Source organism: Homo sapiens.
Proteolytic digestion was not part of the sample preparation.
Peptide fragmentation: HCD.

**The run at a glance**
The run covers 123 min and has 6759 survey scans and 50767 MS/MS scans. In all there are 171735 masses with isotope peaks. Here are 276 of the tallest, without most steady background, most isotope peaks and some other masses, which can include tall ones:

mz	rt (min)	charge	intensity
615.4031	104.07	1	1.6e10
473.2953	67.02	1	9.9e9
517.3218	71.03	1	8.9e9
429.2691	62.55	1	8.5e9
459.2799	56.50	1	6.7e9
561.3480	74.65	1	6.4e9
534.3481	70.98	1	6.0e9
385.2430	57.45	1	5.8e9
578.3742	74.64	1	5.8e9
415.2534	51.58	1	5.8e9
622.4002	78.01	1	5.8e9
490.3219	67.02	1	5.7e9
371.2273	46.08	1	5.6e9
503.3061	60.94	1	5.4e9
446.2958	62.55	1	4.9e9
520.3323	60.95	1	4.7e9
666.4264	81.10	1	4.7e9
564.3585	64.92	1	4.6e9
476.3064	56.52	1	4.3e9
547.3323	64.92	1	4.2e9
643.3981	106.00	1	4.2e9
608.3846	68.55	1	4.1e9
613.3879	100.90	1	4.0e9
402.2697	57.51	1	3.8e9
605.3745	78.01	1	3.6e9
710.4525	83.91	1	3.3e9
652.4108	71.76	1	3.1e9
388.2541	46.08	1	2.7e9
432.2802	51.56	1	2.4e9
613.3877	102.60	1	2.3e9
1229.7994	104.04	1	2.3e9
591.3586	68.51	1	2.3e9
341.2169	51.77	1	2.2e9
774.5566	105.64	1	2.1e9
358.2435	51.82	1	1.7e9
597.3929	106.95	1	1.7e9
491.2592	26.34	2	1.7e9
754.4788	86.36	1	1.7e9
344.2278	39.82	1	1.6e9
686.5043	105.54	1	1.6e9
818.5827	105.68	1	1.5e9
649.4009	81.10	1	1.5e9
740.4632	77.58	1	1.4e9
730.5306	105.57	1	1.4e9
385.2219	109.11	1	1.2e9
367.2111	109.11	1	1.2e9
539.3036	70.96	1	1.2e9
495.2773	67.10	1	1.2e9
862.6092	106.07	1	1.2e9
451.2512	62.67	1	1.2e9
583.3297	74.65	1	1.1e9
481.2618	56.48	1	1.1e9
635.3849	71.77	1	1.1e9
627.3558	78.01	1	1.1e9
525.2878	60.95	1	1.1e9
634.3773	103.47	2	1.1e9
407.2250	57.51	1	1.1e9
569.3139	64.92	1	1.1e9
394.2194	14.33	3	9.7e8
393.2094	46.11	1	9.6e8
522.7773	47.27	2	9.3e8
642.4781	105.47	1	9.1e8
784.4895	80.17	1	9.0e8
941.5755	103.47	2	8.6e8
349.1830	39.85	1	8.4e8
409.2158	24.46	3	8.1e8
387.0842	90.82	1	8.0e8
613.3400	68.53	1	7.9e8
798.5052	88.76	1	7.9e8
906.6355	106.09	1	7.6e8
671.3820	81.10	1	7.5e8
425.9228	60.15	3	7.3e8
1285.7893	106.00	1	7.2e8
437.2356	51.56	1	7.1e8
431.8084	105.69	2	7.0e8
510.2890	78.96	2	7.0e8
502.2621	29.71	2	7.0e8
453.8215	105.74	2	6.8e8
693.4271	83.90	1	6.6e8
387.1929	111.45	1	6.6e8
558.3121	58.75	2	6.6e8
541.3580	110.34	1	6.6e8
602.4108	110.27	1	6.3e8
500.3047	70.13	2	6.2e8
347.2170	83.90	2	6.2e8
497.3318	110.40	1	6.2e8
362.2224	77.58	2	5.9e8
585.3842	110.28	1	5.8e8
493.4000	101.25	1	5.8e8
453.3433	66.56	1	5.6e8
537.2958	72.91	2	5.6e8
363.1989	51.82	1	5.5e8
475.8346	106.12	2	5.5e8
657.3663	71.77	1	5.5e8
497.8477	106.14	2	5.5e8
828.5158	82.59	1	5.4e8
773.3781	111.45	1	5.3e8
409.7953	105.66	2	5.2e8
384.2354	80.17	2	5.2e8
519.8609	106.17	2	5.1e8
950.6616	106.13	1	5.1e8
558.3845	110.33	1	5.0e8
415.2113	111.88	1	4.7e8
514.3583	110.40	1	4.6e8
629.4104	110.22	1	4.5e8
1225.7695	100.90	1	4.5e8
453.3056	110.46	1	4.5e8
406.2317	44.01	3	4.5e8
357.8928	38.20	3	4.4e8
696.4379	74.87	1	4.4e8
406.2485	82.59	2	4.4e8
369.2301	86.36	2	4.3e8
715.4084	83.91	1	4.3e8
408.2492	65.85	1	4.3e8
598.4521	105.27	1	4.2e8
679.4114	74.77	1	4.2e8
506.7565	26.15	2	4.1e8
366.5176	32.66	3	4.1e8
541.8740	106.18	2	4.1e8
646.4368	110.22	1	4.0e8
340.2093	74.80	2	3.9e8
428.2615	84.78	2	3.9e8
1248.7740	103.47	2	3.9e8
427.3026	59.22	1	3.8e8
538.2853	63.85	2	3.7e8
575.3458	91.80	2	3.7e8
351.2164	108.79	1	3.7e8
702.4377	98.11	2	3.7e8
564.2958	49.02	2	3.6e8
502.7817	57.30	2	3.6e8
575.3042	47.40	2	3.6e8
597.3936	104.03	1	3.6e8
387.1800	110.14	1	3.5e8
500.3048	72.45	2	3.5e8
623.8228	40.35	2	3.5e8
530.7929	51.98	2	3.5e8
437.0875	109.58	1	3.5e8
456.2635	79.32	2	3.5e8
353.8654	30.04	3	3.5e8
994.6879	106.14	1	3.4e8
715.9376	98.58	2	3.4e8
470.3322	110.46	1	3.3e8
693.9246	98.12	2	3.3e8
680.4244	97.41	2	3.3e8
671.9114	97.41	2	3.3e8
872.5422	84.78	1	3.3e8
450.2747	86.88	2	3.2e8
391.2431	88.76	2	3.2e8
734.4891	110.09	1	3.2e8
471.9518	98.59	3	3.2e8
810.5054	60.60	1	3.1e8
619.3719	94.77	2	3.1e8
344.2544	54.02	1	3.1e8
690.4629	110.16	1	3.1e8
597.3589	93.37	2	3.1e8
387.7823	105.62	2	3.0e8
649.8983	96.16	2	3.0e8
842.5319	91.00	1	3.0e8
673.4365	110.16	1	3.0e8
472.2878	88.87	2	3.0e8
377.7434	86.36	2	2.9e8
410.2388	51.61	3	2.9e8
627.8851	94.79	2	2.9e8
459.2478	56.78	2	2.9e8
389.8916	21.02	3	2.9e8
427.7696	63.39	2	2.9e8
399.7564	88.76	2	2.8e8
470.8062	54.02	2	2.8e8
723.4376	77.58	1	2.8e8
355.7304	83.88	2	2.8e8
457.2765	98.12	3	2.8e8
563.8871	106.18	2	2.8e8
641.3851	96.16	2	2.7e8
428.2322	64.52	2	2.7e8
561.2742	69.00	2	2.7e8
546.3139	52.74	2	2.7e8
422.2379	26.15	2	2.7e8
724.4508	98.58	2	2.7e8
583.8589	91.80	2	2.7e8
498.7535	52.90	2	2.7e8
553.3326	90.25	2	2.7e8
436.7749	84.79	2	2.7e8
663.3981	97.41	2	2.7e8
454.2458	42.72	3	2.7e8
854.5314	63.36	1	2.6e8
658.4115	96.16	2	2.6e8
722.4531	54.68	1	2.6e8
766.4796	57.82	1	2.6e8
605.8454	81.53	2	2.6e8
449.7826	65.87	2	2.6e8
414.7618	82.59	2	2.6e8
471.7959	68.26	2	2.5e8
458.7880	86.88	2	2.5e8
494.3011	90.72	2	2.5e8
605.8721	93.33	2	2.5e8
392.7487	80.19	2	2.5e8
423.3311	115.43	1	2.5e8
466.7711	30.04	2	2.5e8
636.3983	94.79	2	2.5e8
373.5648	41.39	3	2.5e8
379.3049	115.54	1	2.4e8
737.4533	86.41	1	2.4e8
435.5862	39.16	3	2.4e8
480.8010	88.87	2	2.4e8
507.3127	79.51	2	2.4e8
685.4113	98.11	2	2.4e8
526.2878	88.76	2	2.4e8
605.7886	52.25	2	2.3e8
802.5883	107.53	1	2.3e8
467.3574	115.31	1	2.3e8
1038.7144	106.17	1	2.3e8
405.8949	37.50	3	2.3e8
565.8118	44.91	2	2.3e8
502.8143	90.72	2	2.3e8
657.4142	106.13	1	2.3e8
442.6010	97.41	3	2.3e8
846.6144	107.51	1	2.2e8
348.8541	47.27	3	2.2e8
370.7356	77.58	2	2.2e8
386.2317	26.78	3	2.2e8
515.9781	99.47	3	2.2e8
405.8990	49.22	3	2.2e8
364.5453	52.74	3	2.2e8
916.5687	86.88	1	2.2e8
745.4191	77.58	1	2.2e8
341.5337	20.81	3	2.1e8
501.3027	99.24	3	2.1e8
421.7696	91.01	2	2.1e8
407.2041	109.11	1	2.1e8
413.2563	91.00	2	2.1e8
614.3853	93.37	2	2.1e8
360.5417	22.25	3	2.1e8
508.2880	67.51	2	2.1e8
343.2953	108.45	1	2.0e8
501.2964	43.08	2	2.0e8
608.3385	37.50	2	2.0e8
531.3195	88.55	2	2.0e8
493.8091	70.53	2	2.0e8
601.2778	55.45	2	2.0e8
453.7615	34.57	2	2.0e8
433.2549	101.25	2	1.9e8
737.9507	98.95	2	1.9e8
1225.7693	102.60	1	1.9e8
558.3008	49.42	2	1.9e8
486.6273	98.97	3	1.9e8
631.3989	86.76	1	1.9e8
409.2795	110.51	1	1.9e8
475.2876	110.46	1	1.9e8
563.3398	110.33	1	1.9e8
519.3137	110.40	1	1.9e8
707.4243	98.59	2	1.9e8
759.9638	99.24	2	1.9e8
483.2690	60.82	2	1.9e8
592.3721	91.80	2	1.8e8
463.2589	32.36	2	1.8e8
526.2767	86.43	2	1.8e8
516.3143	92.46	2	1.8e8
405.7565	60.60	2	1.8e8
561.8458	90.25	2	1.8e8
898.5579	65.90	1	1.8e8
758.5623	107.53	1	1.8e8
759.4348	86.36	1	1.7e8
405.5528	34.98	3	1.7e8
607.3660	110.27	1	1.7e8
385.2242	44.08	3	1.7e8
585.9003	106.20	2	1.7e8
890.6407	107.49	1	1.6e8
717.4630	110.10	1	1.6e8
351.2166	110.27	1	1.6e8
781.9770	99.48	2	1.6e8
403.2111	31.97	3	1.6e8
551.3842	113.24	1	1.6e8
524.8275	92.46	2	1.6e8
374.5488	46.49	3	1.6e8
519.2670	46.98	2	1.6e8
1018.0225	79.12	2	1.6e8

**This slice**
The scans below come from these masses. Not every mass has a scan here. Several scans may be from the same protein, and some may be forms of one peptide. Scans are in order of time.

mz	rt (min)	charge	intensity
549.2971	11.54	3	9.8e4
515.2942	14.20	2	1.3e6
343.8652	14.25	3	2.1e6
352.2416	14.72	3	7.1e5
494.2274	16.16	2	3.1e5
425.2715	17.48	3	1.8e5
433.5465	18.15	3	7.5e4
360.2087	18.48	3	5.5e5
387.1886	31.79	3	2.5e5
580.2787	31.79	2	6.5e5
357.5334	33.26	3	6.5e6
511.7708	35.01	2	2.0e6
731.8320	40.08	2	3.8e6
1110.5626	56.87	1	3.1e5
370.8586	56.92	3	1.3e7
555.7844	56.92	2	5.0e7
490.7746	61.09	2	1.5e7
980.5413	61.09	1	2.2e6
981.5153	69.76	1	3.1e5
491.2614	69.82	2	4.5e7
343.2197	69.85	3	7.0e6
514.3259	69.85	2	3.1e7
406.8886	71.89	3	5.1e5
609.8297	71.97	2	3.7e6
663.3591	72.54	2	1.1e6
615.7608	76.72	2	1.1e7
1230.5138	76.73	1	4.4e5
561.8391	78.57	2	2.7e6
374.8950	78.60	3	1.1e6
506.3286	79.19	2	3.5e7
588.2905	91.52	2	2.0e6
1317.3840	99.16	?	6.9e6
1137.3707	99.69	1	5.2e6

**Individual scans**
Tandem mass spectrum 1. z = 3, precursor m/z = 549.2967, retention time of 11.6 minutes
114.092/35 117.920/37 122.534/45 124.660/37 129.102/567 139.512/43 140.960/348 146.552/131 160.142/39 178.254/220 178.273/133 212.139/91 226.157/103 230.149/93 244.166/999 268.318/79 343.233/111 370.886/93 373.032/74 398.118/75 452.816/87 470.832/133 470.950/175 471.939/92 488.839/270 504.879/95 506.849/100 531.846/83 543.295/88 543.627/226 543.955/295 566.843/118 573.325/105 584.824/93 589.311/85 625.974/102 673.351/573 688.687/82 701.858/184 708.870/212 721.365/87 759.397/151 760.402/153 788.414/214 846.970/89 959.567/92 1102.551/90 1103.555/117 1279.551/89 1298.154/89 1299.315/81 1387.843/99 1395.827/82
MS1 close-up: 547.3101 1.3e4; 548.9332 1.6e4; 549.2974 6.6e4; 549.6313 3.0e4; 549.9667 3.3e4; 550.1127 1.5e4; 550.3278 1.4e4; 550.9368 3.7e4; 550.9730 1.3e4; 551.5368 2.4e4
Annotation: none
Possible peptides: unknown

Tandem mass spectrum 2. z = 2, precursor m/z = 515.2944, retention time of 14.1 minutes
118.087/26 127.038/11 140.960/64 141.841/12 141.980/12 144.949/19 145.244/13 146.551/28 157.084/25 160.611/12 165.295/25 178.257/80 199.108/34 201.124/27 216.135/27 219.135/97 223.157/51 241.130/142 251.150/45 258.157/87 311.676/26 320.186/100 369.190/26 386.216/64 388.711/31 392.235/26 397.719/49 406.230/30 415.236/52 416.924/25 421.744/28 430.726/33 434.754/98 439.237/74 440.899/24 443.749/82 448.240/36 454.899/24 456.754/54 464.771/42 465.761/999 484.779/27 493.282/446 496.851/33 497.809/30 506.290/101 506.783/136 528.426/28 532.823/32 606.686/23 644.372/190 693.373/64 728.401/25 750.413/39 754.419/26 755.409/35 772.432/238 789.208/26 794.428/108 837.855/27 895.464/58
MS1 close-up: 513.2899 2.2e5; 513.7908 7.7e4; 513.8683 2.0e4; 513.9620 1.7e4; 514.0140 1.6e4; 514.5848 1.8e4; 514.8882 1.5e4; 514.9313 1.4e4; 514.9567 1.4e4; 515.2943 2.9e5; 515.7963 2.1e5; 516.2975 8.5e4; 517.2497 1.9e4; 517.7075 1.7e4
Annotation: 118.087 y1 +V, 219.135 y2 +T, 320.186 y3 +T, 644.372 y6 +PRA, 772.432 y7 +Q, 464.771 y8²⁺ +R, 258.157 b2 +TR, 386.216 b3 +Q, 406.230 b7²⁺, 456.754 b8²⁺ +T, 201.124 y2-H2O, 754.419 y7-H2O, 755.409 y7-NH3, 241.130 b2-NH3, 369.190 b3-NH3, 311.676 b5-NH3²⁺, 693.373 b6-NH3, 794.428 b7-NH3, 397.719 b7-NH3²⁺, 448.240 b8-NH3²⁺, 506.290 prec-H2O²⁺, 506.783 prec-NH3²⁺
Possible peptides:
- TRQPRATTV 0.99

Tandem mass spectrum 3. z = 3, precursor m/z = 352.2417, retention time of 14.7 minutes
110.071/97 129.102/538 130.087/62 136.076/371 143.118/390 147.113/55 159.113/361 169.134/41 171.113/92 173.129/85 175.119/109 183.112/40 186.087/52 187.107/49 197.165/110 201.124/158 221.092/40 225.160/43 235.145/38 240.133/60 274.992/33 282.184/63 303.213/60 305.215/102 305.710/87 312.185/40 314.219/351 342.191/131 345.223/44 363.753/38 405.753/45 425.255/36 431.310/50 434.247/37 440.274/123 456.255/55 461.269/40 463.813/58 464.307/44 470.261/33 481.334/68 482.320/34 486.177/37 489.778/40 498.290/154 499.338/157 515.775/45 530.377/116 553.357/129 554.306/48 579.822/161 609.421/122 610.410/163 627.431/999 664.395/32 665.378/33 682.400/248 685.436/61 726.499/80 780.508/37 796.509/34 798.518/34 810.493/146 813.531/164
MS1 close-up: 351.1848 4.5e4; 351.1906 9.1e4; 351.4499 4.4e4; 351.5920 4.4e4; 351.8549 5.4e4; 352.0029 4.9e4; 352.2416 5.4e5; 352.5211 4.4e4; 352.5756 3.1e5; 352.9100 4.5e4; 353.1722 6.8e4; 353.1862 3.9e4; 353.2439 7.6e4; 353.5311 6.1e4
Annotation: 147.113 y1 +K, 431.310 y3 +RK, 530.377 y4 +V, 627.431 y5 +P, 314.219 y5²⁺, 726.499 y6 +V, 363.753 y6²⁺, 813.531 y7 +S, 463.813 y8²⁺ +L, 780.508 b7, 129.102 y1-H2O, 130.087 y1-NH3, 610.410 y5-NH3, 796.509 y7-NH3, 225.160 b2-NH3
Possible peptides:
- KLSVPVRKK 0.99

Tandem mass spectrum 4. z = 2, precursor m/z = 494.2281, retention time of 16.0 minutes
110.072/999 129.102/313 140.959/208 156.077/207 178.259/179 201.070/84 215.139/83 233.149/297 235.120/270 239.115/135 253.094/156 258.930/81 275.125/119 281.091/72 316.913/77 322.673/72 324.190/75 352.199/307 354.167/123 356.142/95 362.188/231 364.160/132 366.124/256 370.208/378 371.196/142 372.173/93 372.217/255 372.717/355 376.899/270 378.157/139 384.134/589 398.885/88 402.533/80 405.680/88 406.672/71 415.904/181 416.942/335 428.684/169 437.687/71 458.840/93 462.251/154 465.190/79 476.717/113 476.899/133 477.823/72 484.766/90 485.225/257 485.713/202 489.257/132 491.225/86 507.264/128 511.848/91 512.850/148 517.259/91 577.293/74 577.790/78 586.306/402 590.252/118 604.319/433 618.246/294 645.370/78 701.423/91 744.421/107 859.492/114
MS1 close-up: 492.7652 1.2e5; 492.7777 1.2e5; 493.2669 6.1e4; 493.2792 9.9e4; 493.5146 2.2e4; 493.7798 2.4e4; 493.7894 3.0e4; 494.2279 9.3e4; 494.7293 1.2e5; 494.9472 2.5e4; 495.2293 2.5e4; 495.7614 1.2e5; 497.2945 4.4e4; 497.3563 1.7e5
Annotation: 233.149 y2 +TL, 370.208 y3 +H, 507.264 y4 +H, 604.319 y5 +P, 371.196 y6²⁺ +H, 384.134 b3 +MDH, 618.246 b5 +PH, 378.157 b6²⁺ +H, 428.684 b7²⁺ +T, 215.139 y2-H2O, 352.199 y3-H2O, 489.257 y4-H2O, 586.306 y5-H2O, 362.188 y6-H2O²⁺, 366.124 b3-H2O, 356.142 a3, 590.252 a5, 485.225 prec-H2O²⁺, 485.713 prec-NH3²⁺, 235.120 internal-HP, 239.115 internal-HT, 253.094 internal-DH, 275.125 internal-HH, 110.072 imm H
Possible peptides:
- MDHPHHTL 0.99

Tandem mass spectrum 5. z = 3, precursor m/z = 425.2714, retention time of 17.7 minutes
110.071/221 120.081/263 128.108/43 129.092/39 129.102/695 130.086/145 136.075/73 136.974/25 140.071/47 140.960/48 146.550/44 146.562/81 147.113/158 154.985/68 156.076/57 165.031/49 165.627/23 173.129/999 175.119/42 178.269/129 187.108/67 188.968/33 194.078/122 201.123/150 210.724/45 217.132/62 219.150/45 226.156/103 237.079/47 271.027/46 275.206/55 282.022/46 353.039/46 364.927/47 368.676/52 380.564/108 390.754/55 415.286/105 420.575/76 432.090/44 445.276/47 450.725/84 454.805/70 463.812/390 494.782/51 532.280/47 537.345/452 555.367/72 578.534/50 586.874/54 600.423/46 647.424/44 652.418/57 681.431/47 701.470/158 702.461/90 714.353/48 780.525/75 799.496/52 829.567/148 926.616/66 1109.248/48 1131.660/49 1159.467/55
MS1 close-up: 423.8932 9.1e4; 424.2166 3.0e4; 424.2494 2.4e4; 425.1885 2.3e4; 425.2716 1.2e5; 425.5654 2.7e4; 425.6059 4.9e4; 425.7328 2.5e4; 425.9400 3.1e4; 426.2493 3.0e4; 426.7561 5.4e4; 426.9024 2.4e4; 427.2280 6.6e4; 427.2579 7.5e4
Annotation: 147.113 y1 +K, 275.206 y2 +K, 701.470 y6, 829.567 y7 +K, 415.286 y7²⁺, 926.616 y8 +P, 463.812 y8²⁺, 537.345 y9²⁺ +F, 586.874 y10²⁺ +V, 201.123 b2 +TV, 129.102 y1-H2O, 130.086 y1-NH3, 173.129 a2, 226.156 internal-PK, 652.418 internal-PKAKQV, 120.081 imm F
Possible peptides:
- TVFPKAKQVKK 0.99

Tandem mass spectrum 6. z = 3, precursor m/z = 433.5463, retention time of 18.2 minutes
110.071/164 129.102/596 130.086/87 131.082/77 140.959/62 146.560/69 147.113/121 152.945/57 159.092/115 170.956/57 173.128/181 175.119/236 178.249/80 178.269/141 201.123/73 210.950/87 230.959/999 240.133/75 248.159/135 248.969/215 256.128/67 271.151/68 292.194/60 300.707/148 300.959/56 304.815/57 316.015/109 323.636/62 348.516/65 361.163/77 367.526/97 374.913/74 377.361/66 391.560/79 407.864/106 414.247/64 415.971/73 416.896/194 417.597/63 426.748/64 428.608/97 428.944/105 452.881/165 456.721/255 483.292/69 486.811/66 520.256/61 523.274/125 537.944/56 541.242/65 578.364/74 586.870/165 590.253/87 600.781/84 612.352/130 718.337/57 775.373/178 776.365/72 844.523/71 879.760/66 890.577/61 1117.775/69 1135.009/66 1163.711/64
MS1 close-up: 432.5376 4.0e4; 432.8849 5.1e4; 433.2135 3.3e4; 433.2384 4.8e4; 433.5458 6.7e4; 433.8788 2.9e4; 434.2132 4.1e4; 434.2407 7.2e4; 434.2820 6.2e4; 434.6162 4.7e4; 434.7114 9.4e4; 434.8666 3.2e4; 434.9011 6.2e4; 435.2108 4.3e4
Annotation: 175.119 y1 +R, 590.253 y5, 718.337 y6 +K, 775.373 y7 +G, 456.721 y8²⁺ +H, 304.815 y8³⁺, 201.123 b2 +VT, 541.242 y9-NH3²⁺, 173.128 a2, 110.071 imm H, 159.092 imm W
Possible peptides:
- VTWHGKGNEDR 0.99

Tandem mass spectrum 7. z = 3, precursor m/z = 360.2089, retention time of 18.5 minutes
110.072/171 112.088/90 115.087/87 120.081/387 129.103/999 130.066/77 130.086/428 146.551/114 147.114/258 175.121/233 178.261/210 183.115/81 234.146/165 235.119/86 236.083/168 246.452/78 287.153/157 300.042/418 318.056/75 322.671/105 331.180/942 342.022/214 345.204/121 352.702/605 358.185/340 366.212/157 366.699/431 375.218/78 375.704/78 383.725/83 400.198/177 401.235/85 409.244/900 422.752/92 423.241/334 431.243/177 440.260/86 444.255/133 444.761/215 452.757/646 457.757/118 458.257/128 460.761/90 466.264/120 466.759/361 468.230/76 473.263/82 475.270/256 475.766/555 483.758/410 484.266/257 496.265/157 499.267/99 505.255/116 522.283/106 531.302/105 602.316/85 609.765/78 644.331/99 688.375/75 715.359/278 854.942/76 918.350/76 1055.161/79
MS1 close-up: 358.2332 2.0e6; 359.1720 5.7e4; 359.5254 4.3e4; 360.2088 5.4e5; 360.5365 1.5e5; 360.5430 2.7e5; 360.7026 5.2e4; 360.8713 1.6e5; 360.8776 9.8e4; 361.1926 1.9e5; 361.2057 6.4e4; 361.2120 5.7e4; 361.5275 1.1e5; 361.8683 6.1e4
Annotation: 147.114 y1 +K, 234.146 y2 +S, 358.185 b3 +RSN, 505.255 b4 +F, 331.180 b5²⁺ +R, 366.699 b6²⁺ +A, 423.241 b7²⁺ +I, 466.759 b8²⁺ +S, 129.103 y1-H2O, 130.086 y1-NH3, 401.235 y4-NH3, 409.244 y7-H2O²⁺, 452.757 y8-H2O²⁺, 644.331 b5-NH3, 322.671 b5-NH3²⁺, 715.359 b6-NH3, 457.757 b8-H2O²⁺, 375.218 internal-FRA, 112.088 imm R-NH3, 120.081 imm F, 458.257 b8-H2O²⁺+i
Possible peptides:
- RSNFRAISK 0.99

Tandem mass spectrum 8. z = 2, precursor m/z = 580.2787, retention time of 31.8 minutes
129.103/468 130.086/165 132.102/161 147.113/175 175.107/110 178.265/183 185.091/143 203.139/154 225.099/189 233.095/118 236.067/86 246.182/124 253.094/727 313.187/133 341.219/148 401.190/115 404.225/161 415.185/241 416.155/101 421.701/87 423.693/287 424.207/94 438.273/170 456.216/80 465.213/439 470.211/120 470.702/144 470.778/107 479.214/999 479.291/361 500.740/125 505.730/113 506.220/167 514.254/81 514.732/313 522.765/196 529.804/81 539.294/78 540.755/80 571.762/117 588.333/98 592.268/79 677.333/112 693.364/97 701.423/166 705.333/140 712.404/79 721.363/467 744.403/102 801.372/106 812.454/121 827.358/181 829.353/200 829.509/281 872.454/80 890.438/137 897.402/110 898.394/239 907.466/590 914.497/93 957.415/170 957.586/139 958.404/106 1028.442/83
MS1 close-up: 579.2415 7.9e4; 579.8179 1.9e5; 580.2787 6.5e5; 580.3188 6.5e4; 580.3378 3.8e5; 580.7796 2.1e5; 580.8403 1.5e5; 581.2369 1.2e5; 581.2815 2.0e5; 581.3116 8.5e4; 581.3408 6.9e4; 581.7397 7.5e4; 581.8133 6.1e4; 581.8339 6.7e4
Annotation: 132.102 y1 +L, 203.139 y2 +A, 744.403 y6, 907.466 y7 +Y, 522.765 y8²⁺ +H, 253.094 b2 +DH, 416.155 b3 +Y, 829.353 b6 +REQ, 415.185 b6²⁺, 957.415 b7 +Q, 479.214 b7²⁺, 1028.442 b8 +A, 514.732 b8²⁺, 313.187 y3-H2O, 890.438 y7-NH3, 514.254 y8-NH3²⁺, 470.211 b7-H2O²⁺, 470.702 b7-NH3²⁺, 505.730 b8-H2O²⁺, 506.220 b8-NH3²⁺, 225.099 a2, 571.762 prec-NH3²⁺
Possible peptides:
- DHYREQQAL 0.99

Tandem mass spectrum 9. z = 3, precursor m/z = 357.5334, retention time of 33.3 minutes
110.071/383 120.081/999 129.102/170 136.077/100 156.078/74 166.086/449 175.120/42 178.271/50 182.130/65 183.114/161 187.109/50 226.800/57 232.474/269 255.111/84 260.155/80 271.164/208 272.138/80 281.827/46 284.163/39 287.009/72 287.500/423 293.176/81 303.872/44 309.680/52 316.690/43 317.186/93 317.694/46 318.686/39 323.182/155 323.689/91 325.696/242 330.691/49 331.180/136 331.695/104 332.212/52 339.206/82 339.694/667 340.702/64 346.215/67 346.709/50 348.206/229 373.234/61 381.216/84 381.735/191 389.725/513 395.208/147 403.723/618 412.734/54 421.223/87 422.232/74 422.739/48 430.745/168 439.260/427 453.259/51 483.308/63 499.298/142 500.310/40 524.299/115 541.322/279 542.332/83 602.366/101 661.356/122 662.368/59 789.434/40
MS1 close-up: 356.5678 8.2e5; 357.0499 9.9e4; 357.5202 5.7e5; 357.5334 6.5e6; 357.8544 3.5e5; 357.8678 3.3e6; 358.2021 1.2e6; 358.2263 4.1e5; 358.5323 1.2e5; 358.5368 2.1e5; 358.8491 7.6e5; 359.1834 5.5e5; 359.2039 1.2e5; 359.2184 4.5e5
Annotation: 166.086 y1 +F, 272.138 b2 +DR, 541.322 b4 +LR, 271.164 b4²⁺, 339.694 b5²⁺ +H, 403.723 b6²⁺ +Q, 453.259 b7²⁺ +V, 255.111 b2-NH3, 524.299 b4-NH3, 661.356 b5-NH3, 330.691 b5-H2O²⁺, 331.180 b5-NH3²⁺, 395.208 b6-NH3²⁺, 110.071 imm H, 120.081 imm F
Possible peptides:
- DRLRHQVF 0.50
- DRIRHQVF 0.50
These differ only by I and L, which have the same mass.

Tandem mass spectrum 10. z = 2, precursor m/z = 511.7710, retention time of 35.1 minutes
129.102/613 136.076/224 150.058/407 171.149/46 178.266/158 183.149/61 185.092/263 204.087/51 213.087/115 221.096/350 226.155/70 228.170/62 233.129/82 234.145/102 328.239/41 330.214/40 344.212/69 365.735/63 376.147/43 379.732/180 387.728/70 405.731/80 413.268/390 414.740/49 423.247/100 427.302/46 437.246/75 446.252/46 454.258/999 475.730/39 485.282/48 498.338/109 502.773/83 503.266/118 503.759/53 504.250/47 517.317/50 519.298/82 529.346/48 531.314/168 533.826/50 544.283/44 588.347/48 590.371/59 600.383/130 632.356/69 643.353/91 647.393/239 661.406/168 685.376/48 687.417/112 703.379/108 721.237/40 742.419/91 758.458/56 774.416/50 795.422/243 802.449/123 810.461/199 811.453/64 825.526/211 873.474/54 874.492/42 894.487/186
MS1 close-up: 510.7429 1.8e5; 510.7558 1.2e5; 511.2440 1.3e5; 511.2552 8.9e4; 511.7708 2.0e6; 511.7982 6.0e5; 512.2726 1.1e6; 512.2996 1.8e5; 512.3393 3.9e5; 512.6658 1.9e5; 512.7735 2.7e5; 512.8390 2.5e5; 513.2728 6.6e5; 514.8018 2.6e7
Annotation: 150.058 y1 +M, 221.096 y2 +A, 519.298 y5 +KAV, 647.393 y6 +K, 810.461 y7 +Y, 405.731 y7²⁺, 454.258 y8²⁺ +P, 213.087 b2 +DP, 376.147 b3 +Y, 504.250 b4 +K, 703.379 b6 +KA, 802.449 b7 +V, 873.474 b8 +A, 437.246 b8²⁺, 685.376 b6-H2O, 185.092 a2, 427.302 internal-KKAV, 517.317 internal-PYKK, 588.347 internal-PYKKA, 687.417 internal-PYKKAV, 136.076 imm Y
Possible peptides:
- DPYKKAVAM 0.99

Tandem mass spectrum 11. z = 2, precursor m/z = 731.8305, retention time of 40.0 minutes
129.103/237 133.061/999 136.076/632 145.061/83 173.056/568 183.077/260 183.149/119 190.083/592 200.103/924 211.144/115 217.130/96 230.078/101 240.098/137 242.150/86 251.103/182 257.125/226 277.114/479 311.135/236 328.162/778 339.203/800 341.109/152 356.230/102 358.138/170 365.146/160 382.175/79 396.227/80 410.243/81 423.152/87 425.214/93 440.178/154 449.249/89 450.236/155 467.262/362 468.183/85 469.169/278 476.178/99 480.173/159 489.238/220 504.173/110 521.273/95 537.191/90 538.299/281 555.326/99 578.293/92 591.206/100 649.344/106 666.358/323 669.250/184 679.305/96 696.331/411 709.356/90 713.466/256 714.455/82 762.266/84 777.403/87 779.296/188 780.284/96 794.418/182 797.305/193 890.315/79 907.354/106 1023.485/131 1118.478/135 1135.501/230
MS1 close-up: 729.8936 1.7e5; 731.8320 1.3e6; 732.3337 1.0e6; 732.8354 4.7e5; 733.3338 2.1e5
Annotation: 133.061 y1 +N, 190.083 y2 +G, 277.114 y3 +S, 440.178 y4 +Y, 669.250 y7 +GGD, 797.305 y8 +Q, 1135.501 y11 +PLQ, 200.103 b2 +AQ, 328.162 b3 +Q, 425.214 b4 +P, 538.299 b5 +L, 666.358 b6 +Q, 794.418 b7 +Q, 1023.485 b10 +GGD, 173.056 y2-NH3, 423.152 y4-NH3, 537.191 y5-H2O, 779.296 y8-H2O, 780.284 y8-NH3, 907.354 y9-H2O, 1118.478 y11-NH3, 183.077 b2-NH3, 311.135 b3-NH3, 521.273 b5-NH3, 145.061 internal-SG, 183.149 internal-PL-CO, 211.144 internal-PL, 230.078 internal-GGD, 242.150 internal-LQ, 251.103 internal-YS, 257.125 internal-QQ, 339.203 internal-QPL, 358.138 internal-QGGD, 467.262 internal-QQPL, 136.076 imm Y
Possible peptides:
- AQQPLQQGGDYSGN 0.99

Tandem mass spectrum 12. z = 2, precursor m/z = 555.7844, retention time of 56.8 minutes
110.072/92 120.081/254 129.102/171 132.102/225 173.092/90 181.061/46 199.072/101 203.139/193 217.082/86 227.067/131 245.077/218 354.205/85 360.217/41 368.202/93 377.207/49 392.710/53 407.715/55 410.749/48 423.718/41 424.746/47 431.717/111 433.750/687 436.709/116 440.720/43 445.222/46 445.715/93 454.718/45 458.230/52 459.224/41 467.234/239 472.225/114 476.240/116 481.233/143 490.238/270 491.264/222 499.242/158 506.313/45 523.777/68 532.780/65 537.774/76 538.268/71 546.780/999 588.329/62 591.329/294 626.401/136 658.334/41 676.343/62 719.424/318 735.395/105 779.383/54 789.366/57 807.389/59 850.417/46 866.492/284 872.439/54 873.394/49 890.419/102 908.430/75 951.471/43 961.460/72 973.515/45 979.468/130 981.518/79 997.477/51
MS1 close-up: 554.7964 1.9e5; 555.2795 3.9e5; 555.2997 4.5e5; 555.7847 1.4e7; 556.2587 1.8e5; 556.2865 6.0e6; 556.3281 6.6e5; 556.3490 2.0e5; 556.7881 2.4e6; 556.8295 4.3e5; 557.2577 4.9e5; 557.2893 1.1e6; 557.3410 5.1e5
Annotation: 132.102 y1 +L, 203.139 y2 +A, 591.329 y5 +RMT, 719.424 y6 +K, 360.217 y6²⁺, 866.492 y7 +F, 433.750 y7²⁺, 981.518 y8 +D, 491.264 y8²⁺, 245.077 b2 +ED, 676.343 b5 +FKR, 807.389 b6 +M, 908.430 b7 +T, 454.718 b7²⁺, 979.468 b8 +A, 490.238 b8²⁺, 424.746 y7-H2O²⁺, 227.067 b2-H2O, 658.334 b5-H2O, 789.366 b6-H2O, 890.419 b7-H2O, 445.715 b7-H2O²⁺, 961.460 b8-H2O, 481.233 b8-H2O²⁺, 217.082 a2, 779.383 a6, 951.471 a8, 546.780 prec-H2O²⁺, 173.092 internal-TA, 120.081 imm F
Possible peptides:
- EDFKRMTAL 0.99

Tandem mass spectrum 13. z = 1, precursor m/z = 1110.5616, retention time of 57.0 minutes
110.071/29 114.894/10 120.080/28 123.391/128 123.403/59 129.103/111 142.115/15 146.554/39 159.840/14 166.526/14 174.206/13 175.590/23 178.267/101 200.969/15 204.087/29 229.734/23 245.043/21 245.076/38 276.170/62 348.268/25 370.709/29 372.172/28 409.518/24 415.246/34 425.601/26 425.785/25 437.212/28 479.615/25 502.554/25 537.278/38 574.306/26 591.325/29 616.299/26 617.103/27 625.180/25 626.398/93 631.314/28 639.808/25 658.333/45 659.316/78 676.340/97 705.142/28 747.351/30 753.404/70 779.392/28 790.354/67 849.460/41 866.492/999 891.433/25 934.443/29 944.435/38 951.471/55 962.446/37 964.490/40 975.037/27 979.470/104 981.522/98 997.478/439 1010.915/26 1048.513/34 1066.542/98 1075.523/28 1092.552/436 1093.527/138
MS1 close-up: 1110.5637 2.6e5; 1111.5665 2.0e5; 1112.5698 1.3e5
The same neutral mass as scan 12, in a different charge state and at about the same time. The peaks in common include scan 12's b2, b5, b8, y5, y7 and y8.
Annotation: 591.325 y5, 866.492 y7 +FK, 981.522 y8 +D, 245.076 b2 +ED, 676.340 b5 +FKR, 979.470 b8 +MTA, 574.306 y5-NH3, 849.460 y7-NH3, 964.490 y8-NH3, 658.333 b5-H2O, 659.316 b5-NH3, 790.354 b6-NH3, 962.446 b8-NH3, 951.471 a8, 1092.552 prec-H2O, 1093.527 prec-NH3, 276.170 internal-FK, 120.080 imm F
Possible peptides:
- EDFKRMTAL 0.98

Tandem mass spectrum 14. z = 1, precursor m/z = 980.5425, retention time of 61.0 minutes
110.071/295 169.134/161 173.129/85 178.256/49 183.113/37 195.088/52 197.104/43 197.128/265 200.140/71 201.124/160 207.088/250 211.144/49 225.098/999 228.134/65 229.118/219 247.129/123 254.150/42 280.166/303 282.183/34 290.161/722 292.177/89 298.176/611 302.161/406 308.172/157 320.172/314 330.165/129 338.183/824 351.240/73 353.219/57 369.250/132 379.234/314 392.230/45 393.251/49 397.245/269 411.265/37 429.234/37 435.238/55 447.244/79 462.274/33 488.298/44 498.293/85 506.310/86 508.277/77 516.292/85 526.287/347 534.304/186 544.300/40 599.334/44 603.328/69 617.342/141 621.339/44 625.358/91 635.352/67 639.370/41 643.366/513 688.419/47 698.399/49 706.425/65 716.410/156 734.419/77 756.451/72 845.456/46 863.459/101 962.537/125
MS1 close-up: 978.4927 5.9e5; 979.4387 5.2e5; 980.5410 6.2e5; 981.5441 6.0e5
Annotation: 247.129 y2 +EV, 447.244 y4 +TV, 643.366 y6 +PV, 756.451 y7 +I, 225.098 b2 +HS, 338.183 b3 +I, 435.238 b4 +P, 534.304 b5 +V, 635.352 b6 +T, 734.419 b7 +V, 863.459 b8 +E, 229.118 y2-H2O, 429.234 y4-H2O, 625.358 y6-H2O, 516.292 b5-H2O, 617.342 b6-H2O, 716.410 b7-H2O, 845.456 b8-H2O, 197.104 a2, 506.310 a5, 706.425 a7, 962.537 prec-H2O, 280.166 internal-SIP-H2O, 298.176 internal-SIP, 330.165 internal-TVE, 397.245 internal-SIPV, 526.287 internal-PVTVE, 110.071 imm H
Possible peptides:
- HSIPVTVEV 0.99

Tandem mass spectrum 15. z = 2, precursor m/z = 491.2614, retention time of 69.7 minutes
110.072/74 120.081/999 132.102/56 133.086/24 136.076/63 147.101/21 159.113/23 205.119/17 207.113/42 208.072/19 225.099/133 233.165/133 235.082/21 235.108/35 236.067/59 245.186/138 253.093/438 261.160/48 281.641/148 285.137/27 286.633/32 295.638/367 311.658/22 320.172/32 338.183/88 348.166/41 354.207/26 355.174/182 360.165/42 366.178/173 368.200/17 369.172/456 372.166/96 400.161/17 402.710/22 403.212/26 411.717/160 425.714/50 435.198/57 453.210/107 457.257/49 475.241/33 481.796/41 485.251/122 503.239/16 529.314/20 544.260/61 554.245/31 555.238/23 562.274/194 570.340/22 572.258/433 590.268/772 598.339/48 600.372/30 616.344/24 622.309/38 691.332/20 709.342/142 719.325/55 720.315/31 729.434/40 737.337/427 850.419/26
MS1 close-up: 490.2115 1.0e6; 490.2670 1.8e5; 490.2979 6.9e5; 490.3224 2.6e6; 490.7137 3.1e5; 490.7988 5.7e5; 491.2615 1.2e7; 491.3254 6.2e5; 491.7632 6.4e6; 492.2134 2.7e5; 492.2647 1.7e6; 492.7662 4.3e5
Annotation: 132.102 y1 +L, 245.186 y2 +I, 529.314 y4 +HF, 616.344 y5 +S, 729.434 y6 +I, 253.093 b2 +DH, 366.178 b3 +I, 453.210 b4 +S, 590.268 b5 +H, 295.638 b5²⁺, 737.337 b6 +F, 369.172 b6²⁺, 850.419 b7 +I, 425.714 b7²⁺, 598.339 y5-H2O, 235.082 b2-H2O, 348.166 b3-H2O, 435.198 b4-H2O, 572.258 b5-H2O, 286.633 b5-H2O²⁺, 719.325 b6-H2O, 360.165 b6-H2O²⁺, 225.099 a2, 338.183 a3, 562.274 a5, 709.342 a6, 233.165 internal-FI-CO, 261.160 internal-FI, 285.137 internal-HF, 372.166 internal-SHF, 475.241 internal-HISH, 485.251 internal-ISHF, 110.072 imm H, 120.081 imm F
Possible peptides:
- DHISHFIL 0.99

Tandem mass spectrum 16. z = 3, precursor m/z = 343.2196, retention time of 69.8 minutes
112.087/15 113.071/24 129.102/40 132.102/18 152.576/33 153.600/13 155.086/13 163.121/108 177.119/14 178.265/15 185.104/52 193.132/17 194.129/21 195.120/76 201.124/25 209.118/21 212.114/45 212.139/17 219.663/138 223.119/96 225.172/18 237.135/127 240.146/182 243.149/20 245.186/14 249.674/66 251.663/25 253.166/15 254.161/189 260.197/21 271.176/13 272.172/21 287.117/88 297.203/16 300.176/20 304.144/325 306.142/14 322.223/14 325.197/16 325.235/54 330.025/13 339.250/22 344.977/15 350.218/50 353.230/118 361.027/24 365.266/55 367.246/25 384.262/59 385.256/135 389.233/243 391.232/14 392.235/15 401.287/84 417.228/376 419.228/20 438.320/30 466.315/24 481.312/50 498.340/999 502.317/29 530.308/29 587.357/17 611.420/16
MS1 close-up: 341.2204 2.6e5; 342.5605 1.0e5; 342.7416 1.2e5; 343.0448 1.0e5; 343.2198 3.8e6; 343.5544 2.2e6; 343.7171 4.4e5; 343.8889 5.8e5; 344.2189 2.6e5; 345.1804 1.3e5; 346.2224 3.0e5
Annotation: 132.102 y1 +L, 245.186 y2 +L, 401.287 y3 +R, 498.340 y4 +P, 249.674 y4²⁺, 611.420 y5 +L, 304.144 b2 +M(ox)R, 152.576 b2²⁺, 417.228 b3 +L, 209.118 b3²⁺, 530.308 b4 +L, 392.235 b6²⁺ +PR, 384.262 y3-NH3, 481.312 y4-NH3, 240.146 b2-CH4SO, 287.117 b2-NH3, 353.230 b3-CH4SO, 466.315 b4-CH4SO, 389.233 a3, 502.317 a4, 254.161 internal-PR, 367.246 internal-LPR, 112.087 imm R-NH3
Possible peptides:
- M(ox)RLLPRLL 0.99

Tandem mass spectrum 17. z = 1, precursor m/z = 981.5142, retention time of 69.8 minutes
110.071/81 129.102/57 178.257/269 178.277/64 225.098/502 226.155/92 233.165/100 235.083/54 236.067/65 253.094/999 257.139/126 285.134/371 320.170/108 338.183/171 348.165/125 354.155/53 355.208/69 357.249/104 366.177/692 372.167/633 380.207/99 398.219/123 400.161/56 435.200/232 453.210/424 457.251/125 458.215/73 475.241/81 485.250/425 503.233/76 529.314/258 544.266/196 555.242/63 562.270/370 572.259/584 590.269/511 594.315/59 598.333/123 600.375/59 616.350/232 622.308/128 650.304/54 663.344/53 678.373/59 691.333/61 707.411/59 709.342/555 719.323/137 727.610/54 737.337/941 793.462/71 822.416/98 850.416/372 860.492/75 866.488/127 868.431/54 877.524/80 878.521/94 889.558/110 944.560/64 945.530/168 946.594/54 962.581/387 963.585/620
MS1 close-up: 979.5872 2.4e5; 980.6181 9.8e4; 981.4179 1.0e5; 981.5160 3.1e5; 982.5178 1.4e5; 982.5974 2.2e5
Same neutral mass as scan 15, at another charge and at about the same time. Recurring here: scan 15's b2, b3, b4, b5, b6, b7, y4 and y5.
Annotation: 529.314 y4, 616.350 y5 +S, 866.488 y7 +HI, 253.094 b2 +DH, 366.177 b3 +I, 453.210 b4 +S, 590.269 b5 +H, 737.337 b6 +F, 850.416 b7 +I, 598.333 y5-H2O, 435.200 b4-H2O, 572.259 b5-H2O, 719.323 b6-H2O, 225.098 a2, 338.183 a3, 562.270 a5, 709.342 a6, 257.139 internal-HF-CO, 285.134 internal-HF, 354.155 internal-SHF-H2O, 372.167 internal-SHF, 398.219 internal-HFI, 475.241 internal-HISH, 485.250 internal-ISHF, 110.071 imm H
Possible peptides:
- DHISHFIL 0.99

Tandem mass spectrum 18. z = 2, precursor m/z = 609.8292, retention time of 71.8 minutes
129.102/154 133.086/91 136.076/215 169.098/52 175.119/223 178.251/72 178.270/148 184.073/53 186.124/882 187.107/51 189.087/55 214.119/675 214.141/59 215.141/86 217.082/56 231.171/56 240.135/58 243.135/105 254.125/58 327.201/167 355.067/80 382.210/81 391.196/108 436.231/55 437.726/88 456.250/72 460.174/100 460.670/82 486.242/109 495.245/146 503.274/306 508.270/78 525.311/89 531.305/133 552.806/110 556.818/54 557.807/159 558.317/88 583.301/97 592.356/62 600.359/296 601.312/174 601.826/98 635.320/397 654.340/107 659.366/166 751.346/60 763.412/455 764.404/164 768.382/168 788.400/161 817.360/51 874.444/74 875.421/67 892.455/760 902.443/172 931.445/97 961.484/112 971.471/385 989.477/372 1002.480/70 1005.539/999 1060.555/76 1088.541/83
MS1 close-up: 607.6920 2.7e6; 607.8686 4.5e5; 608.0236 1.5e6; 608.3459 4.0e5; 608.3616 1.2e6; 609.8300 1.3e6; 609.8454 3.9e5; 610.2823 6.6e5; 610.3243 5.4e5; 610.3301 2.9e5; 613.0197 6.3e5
Annotation: 175.119 y1 +R, 391.196 y3 +TD, 635.320 y5 +ML, 763.412 y6 +K, 382.210 y6²⁺, 892.455 y7 +E, 1005.539 y8 +I, 503.274 y8²⁺, 552.806 y9²⁺ +V, 214.119 b2 +NV, 327.201 b3 +I, 456.250 b4 +E, 874.444 y7-H2O, 875.421 y7-NH3, 437.726 y7-H2O²⁺, 186.124 a2, 601.312 prec-NH3²⁺, 215.141 internal-LT, 243.135 internal-IE
Possible peptides:
- NVIEKMLTDR 0.99
Likely co-fragmented peptide: ESAYNAFNRF (2+, m/z 609.78): 217.082 b2, 436.231 y3, 583.301 y4, 654.340 y5, 768.382 y6, 931.445 y7, 1002.480 y8

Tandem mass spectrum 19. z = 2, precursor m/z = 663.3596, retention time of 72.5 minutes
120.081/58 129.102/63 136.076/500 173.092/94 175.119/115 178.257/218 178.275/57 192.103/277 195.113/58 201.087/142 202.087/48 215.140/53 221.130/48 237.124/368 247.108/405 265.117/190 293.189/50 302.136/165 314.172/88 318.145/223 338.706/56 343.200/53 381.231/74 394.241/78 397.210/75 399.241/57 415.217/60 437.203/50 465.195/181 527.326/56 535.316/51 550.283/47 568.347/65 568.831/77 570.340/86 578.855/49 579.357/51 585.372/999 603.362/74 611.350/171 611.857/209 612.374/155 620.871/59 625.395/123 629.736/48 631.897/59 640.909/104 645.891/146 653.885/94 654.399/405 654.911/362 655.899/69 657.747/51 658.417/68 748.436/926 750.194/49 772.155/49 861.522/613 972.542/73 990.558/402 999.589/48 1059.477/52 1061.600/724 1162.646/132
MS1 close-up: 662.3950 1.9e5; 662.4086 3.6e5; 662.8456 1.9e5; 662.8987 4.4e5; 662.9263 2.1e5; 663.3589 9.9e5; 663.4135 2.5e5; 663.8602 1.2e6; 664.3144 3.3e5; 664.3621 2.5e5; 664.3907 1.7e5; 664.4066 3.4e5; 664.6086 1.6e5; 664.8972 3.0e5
Annotation: 175.119 y1 +R, 585.372 y5, 293.189 y5²⁺, 748.436 y6 +Y, 861.522 y7 +L, 990.558 y8 +E, 1061.600 y9 +A, 1162.646 y10 +T, 265.117 b2 +YT, 465.195 b4 +AE, 568.347 y5-NH3, 972.542 y8-H2O, 247.108 b2-H2O, 318.145 b3-H2O, 237.124 a2, 437.203 a4, 173.092 internal-TA, 201.087 internal-AE, 215.140 internal-TI, 302.136 internal-TAE, 314.172 internal-AEL, 415.217 internal-TAEL, 136.076 imm Y
Possible peptides:
- YTAELYPTIVR 0.99

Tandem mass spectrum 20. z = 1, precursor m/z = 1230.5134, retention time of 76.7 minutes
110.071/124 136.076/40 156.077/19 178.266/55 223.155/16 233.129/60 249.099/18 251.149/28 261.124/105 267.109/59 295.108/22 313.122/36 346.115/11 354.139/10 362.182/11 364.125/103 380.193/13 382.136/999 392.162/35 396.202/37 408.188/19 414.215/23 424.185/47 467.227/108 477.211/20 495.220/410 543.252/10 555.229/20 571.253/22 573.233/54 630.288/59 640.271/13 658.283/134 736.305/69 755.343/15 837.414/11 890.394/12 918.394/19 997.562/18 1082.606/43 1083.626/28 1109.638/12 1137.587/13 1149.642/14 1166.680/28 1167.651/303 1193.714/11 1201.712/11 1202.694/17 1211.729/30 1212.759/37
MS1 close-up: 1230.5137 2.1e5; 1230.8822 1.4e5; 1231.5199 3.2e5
Annotation: 313.122 y2 +MY, 573.233 y4 +PY, 736.305 y5 +Y, 382.136 b3 +DEH, 495.220 b4 +I, 658.283 b5 +Y, 755.343 b6 +P, 918.394 b7 +Y, 555.229 y4-H2O, 477.211 b4-H2O, 640.271 b5-H2O, 354.139 a3, 467.227 a4, 630.288 a5, 223.155 internal-HI-CO, 233.129 internal-YP-CO, 249.099 internal-EH-H2O, 251.149 internal-HI, 261.124 internal-YP, 267.109 internal-EH, 362.182 internal-EHI-H2O, 380.193 internal-EHI, 392.162 internal-PYM, 414.215 internal-HIY, 424.185 internal-YPY, 543.252 internal-EHIY, 110.071 imm H, 136.076 imm Y
Possible peptides:
- DEHIYPYMY 0.99

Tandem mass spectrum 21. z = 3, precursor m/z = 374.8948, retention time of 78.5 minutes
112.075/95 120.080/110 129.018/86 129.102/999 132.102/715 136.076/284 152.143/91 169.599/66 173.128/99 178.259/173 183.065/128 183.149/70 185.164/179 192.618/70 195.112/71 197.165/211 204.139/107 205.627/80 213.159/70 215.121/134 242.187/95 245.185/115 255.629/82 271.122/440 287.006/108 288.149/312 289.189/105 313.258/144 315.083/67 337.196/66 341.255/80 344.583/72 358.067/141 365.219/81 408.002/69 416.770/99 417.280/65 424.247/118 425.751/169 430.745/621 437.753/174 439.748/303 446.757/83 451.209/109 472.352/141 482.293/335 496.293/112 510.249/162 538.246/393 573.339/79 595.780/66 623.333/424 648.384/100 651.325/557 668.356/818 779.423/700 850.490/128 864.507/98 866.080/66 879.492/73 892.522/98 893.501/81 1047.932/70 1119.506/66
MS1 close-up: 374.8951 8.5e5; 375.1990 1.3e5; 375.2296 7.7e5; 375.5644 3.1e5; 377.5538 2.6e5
Annotation: 132.102 y1 +L, 245.185 y2 +L, 472.352 y4 +KV, 288.149 b2 +MR, 451.209 b3 +Y, 538.246 b4 +S, 651.325 b5 +L, 779.423 b6 +K, 439.748 b7²⁺ +V, 496.293 b8²⁺ +L, 271.122 b2-NH3, 430.745 b7-H2O²⁺, 510.249 a4, 623.333 a5, 341.255 internal-LKV, 136.076 imm Y
Possible peptides:
- MRYSLKVLL 0.99

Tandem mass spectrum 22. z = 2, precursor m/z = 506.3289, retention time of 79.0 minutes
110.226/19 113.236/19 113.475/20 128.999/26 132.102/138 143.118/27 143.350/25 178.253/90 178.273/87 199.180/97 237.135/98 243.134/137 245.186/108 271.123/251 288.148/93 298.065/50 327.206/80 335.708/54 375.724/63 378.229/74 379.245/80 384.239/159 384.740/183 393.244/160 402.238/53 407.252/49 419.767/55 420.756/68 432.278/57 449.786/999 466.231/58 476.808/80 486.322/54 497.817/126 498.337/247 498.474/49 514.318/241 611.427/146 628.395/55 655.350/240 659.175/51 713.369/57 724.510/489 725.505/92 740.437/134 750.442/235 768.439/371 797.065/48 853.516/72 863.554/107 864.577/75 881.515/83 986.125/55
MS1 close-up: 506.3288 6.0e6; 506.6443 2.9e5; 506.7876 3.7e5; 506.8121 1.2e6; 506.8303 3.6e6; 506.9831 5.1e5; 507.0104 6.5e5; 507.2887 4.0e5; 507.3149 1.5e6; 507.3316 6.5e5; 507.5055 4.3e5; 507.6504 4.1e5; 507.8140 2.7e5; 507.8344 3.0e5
Relative to scan 16, this peptide measures about 15.99 Da lighter. The peaks in common include scan 16's y1, y2, y4 and y5. Shifted by that mass, divided by the ion's charge: scan 16's b2 to 288.148, b4 to 514.318, b6²⁺ to 384.239.
Annotation: 132.102 y1 +L, 245.186 y2 +L, 498.337 y4 +PR, 611.427 y5 +L, 724.510 y6 +L, 288.148 b2 +MR, 514.318 b4 +LL, 384.239 b6²⁺ +PR, 271.123 b2-NH3, 750.442 b6-NH3, 375.724 b6-NH3²⁺, 486.322 a4, 497.817 prec-NH3²⁺
Possible peptides:
- MRLLPRLL 0.99

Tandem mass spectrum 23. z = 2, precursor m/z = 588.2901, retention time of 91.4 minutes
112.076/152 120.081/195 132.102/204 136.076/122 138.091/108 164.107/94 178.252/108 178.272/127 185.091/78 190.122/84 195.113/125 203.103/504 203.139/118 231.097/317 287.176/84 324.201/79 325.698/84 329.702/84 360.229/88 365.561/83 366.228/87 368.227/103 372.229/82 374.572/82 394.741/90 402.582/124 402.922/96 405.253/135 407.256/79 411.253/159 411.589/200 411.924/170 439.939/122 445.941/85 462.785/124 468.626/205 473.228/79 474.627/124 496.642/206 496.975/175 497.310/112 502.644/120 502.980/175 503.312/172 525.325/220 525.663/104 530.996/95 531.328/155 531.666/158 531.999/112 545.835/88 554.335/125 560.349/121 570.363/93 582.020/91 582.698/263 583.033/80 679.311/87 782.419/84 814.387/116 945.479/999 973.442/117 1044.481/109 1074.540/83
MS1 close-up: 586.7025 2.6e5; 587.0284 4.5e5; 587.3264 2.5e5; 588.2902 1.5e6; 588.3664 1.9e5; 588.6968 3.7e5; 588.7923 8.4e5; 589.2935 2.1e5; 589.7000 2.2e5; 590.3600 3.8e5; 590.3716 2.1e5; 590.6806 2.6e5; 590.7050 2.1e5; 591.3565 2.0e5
Annotation: 132.102 y1 +L, 203.139 y2 +A, 782.419 y6, 945.479 y7 +Y, 231.097 b2 +TE, 679.311 b5 +YER, 973.442 b7 +FF, 1044.481 b8 +A, 203.103 a2, 120.081 imm F, 136.076 imm Y
Possible peptides:
- TEYERFFAL 0.99

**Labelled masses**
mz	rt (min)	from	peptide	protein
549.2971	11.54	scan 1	no label	-
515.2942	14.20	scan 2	TRQPRATTV	PNPLA6
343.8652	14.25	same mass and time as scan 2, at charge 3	TRQPRATTV	PNPLA6
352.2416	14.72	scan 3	KLSVPVRKK	ATRX
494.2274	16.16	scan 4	MDHPHHTL	ATM
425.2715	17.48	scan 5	TVFPKAKQVKK	DDX21
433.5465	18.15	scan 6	VTWHGKGNEDR	MEN1
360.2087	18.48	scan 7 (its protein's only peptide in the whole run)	RSNFRAISK	VPS33B (rests on one peptide)
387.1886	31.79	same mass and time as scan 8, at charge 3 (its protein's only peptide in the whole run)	DHYREQQAL	TP73 (rests on one peptide)
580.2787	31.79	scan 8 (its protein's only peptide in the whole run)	DHYREQQAL	TP73 (rests on one peptide)
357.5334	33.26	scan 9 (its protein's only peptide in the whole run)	DRLRHQVF (I or L uncertain)	UNC80 (or a close relative) (rests on one peptide)
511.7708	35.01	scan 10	DPYKKAVAM	RBM14
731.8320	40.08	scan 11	AQQPLQQGGDYSGN	HNRNPR
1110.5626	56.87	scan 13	EDFKRMTAL	CPT1A
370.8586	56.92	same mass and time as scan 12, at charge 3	EDFKRMTAL	CPT1A
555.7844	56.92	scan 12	EDFKRMTAL	CPT1A
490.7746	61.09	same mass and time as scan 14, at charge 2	HSIPVTVEV	HDAC5
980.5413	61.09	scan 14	HSIPVTVEV	HDAC5
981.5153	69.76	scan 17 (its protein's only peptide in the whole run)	DHISHFIL	PRIM2 (rests on one peptide)
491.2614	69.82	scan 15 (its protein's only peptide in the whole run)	DHISHFIL	PRIM2 (rests on one peptide)
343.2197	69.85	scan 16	M(ox)RLLPRLL	SSR1
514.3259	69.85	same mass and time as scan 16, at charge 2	M(ox)RLLPRLL	SSR1
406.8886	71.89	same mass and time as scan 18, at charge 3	NVIEKMLTDR	PNPLA6
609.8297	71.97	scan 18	NVIEKMLTDR	PNPLA6
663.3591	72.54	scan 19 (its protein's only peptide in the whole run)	YTAELYPTIVR	SLC22A16 (rests on one peptide)
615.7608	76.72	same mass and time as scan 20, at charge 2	DEHIYPYMY	MEN1
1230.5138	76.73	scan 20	DEHIYPYMY	MEN1
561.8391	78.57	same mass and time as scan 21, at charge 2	MRYSLKVLL	CPT1A
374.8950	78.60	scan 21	MRYSLKVLL	CPT1A
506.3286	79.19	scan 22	MRLLPRLL	SSR1
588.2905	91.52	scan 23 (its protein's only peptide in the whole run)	TEYERFFAL	ACRBP (rests on one peptide)
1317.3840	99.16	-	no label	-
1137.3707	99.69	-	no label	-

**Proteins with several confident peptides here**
- Scans 2 and 18: 2 peptides of Patatin-like phospholipase domain-containing protein 6 (PNPLA6, Q8IY17). These scans cover residues 704-712 and 1261-1270 of its 1375 residues.
- Scans 6 and 20: 2 peptides of Menin (MEN1, O00255). These scans cover residues 196-206 and 315-323 of its 610 residues.
- Scans 12, 13 and 21: 2 peptides of Carnitine O-palmitoyltransferase 1, liver isoform (CPT1A, P50416). These scans cover residues 122-130 and 197-205 of its 773 residues.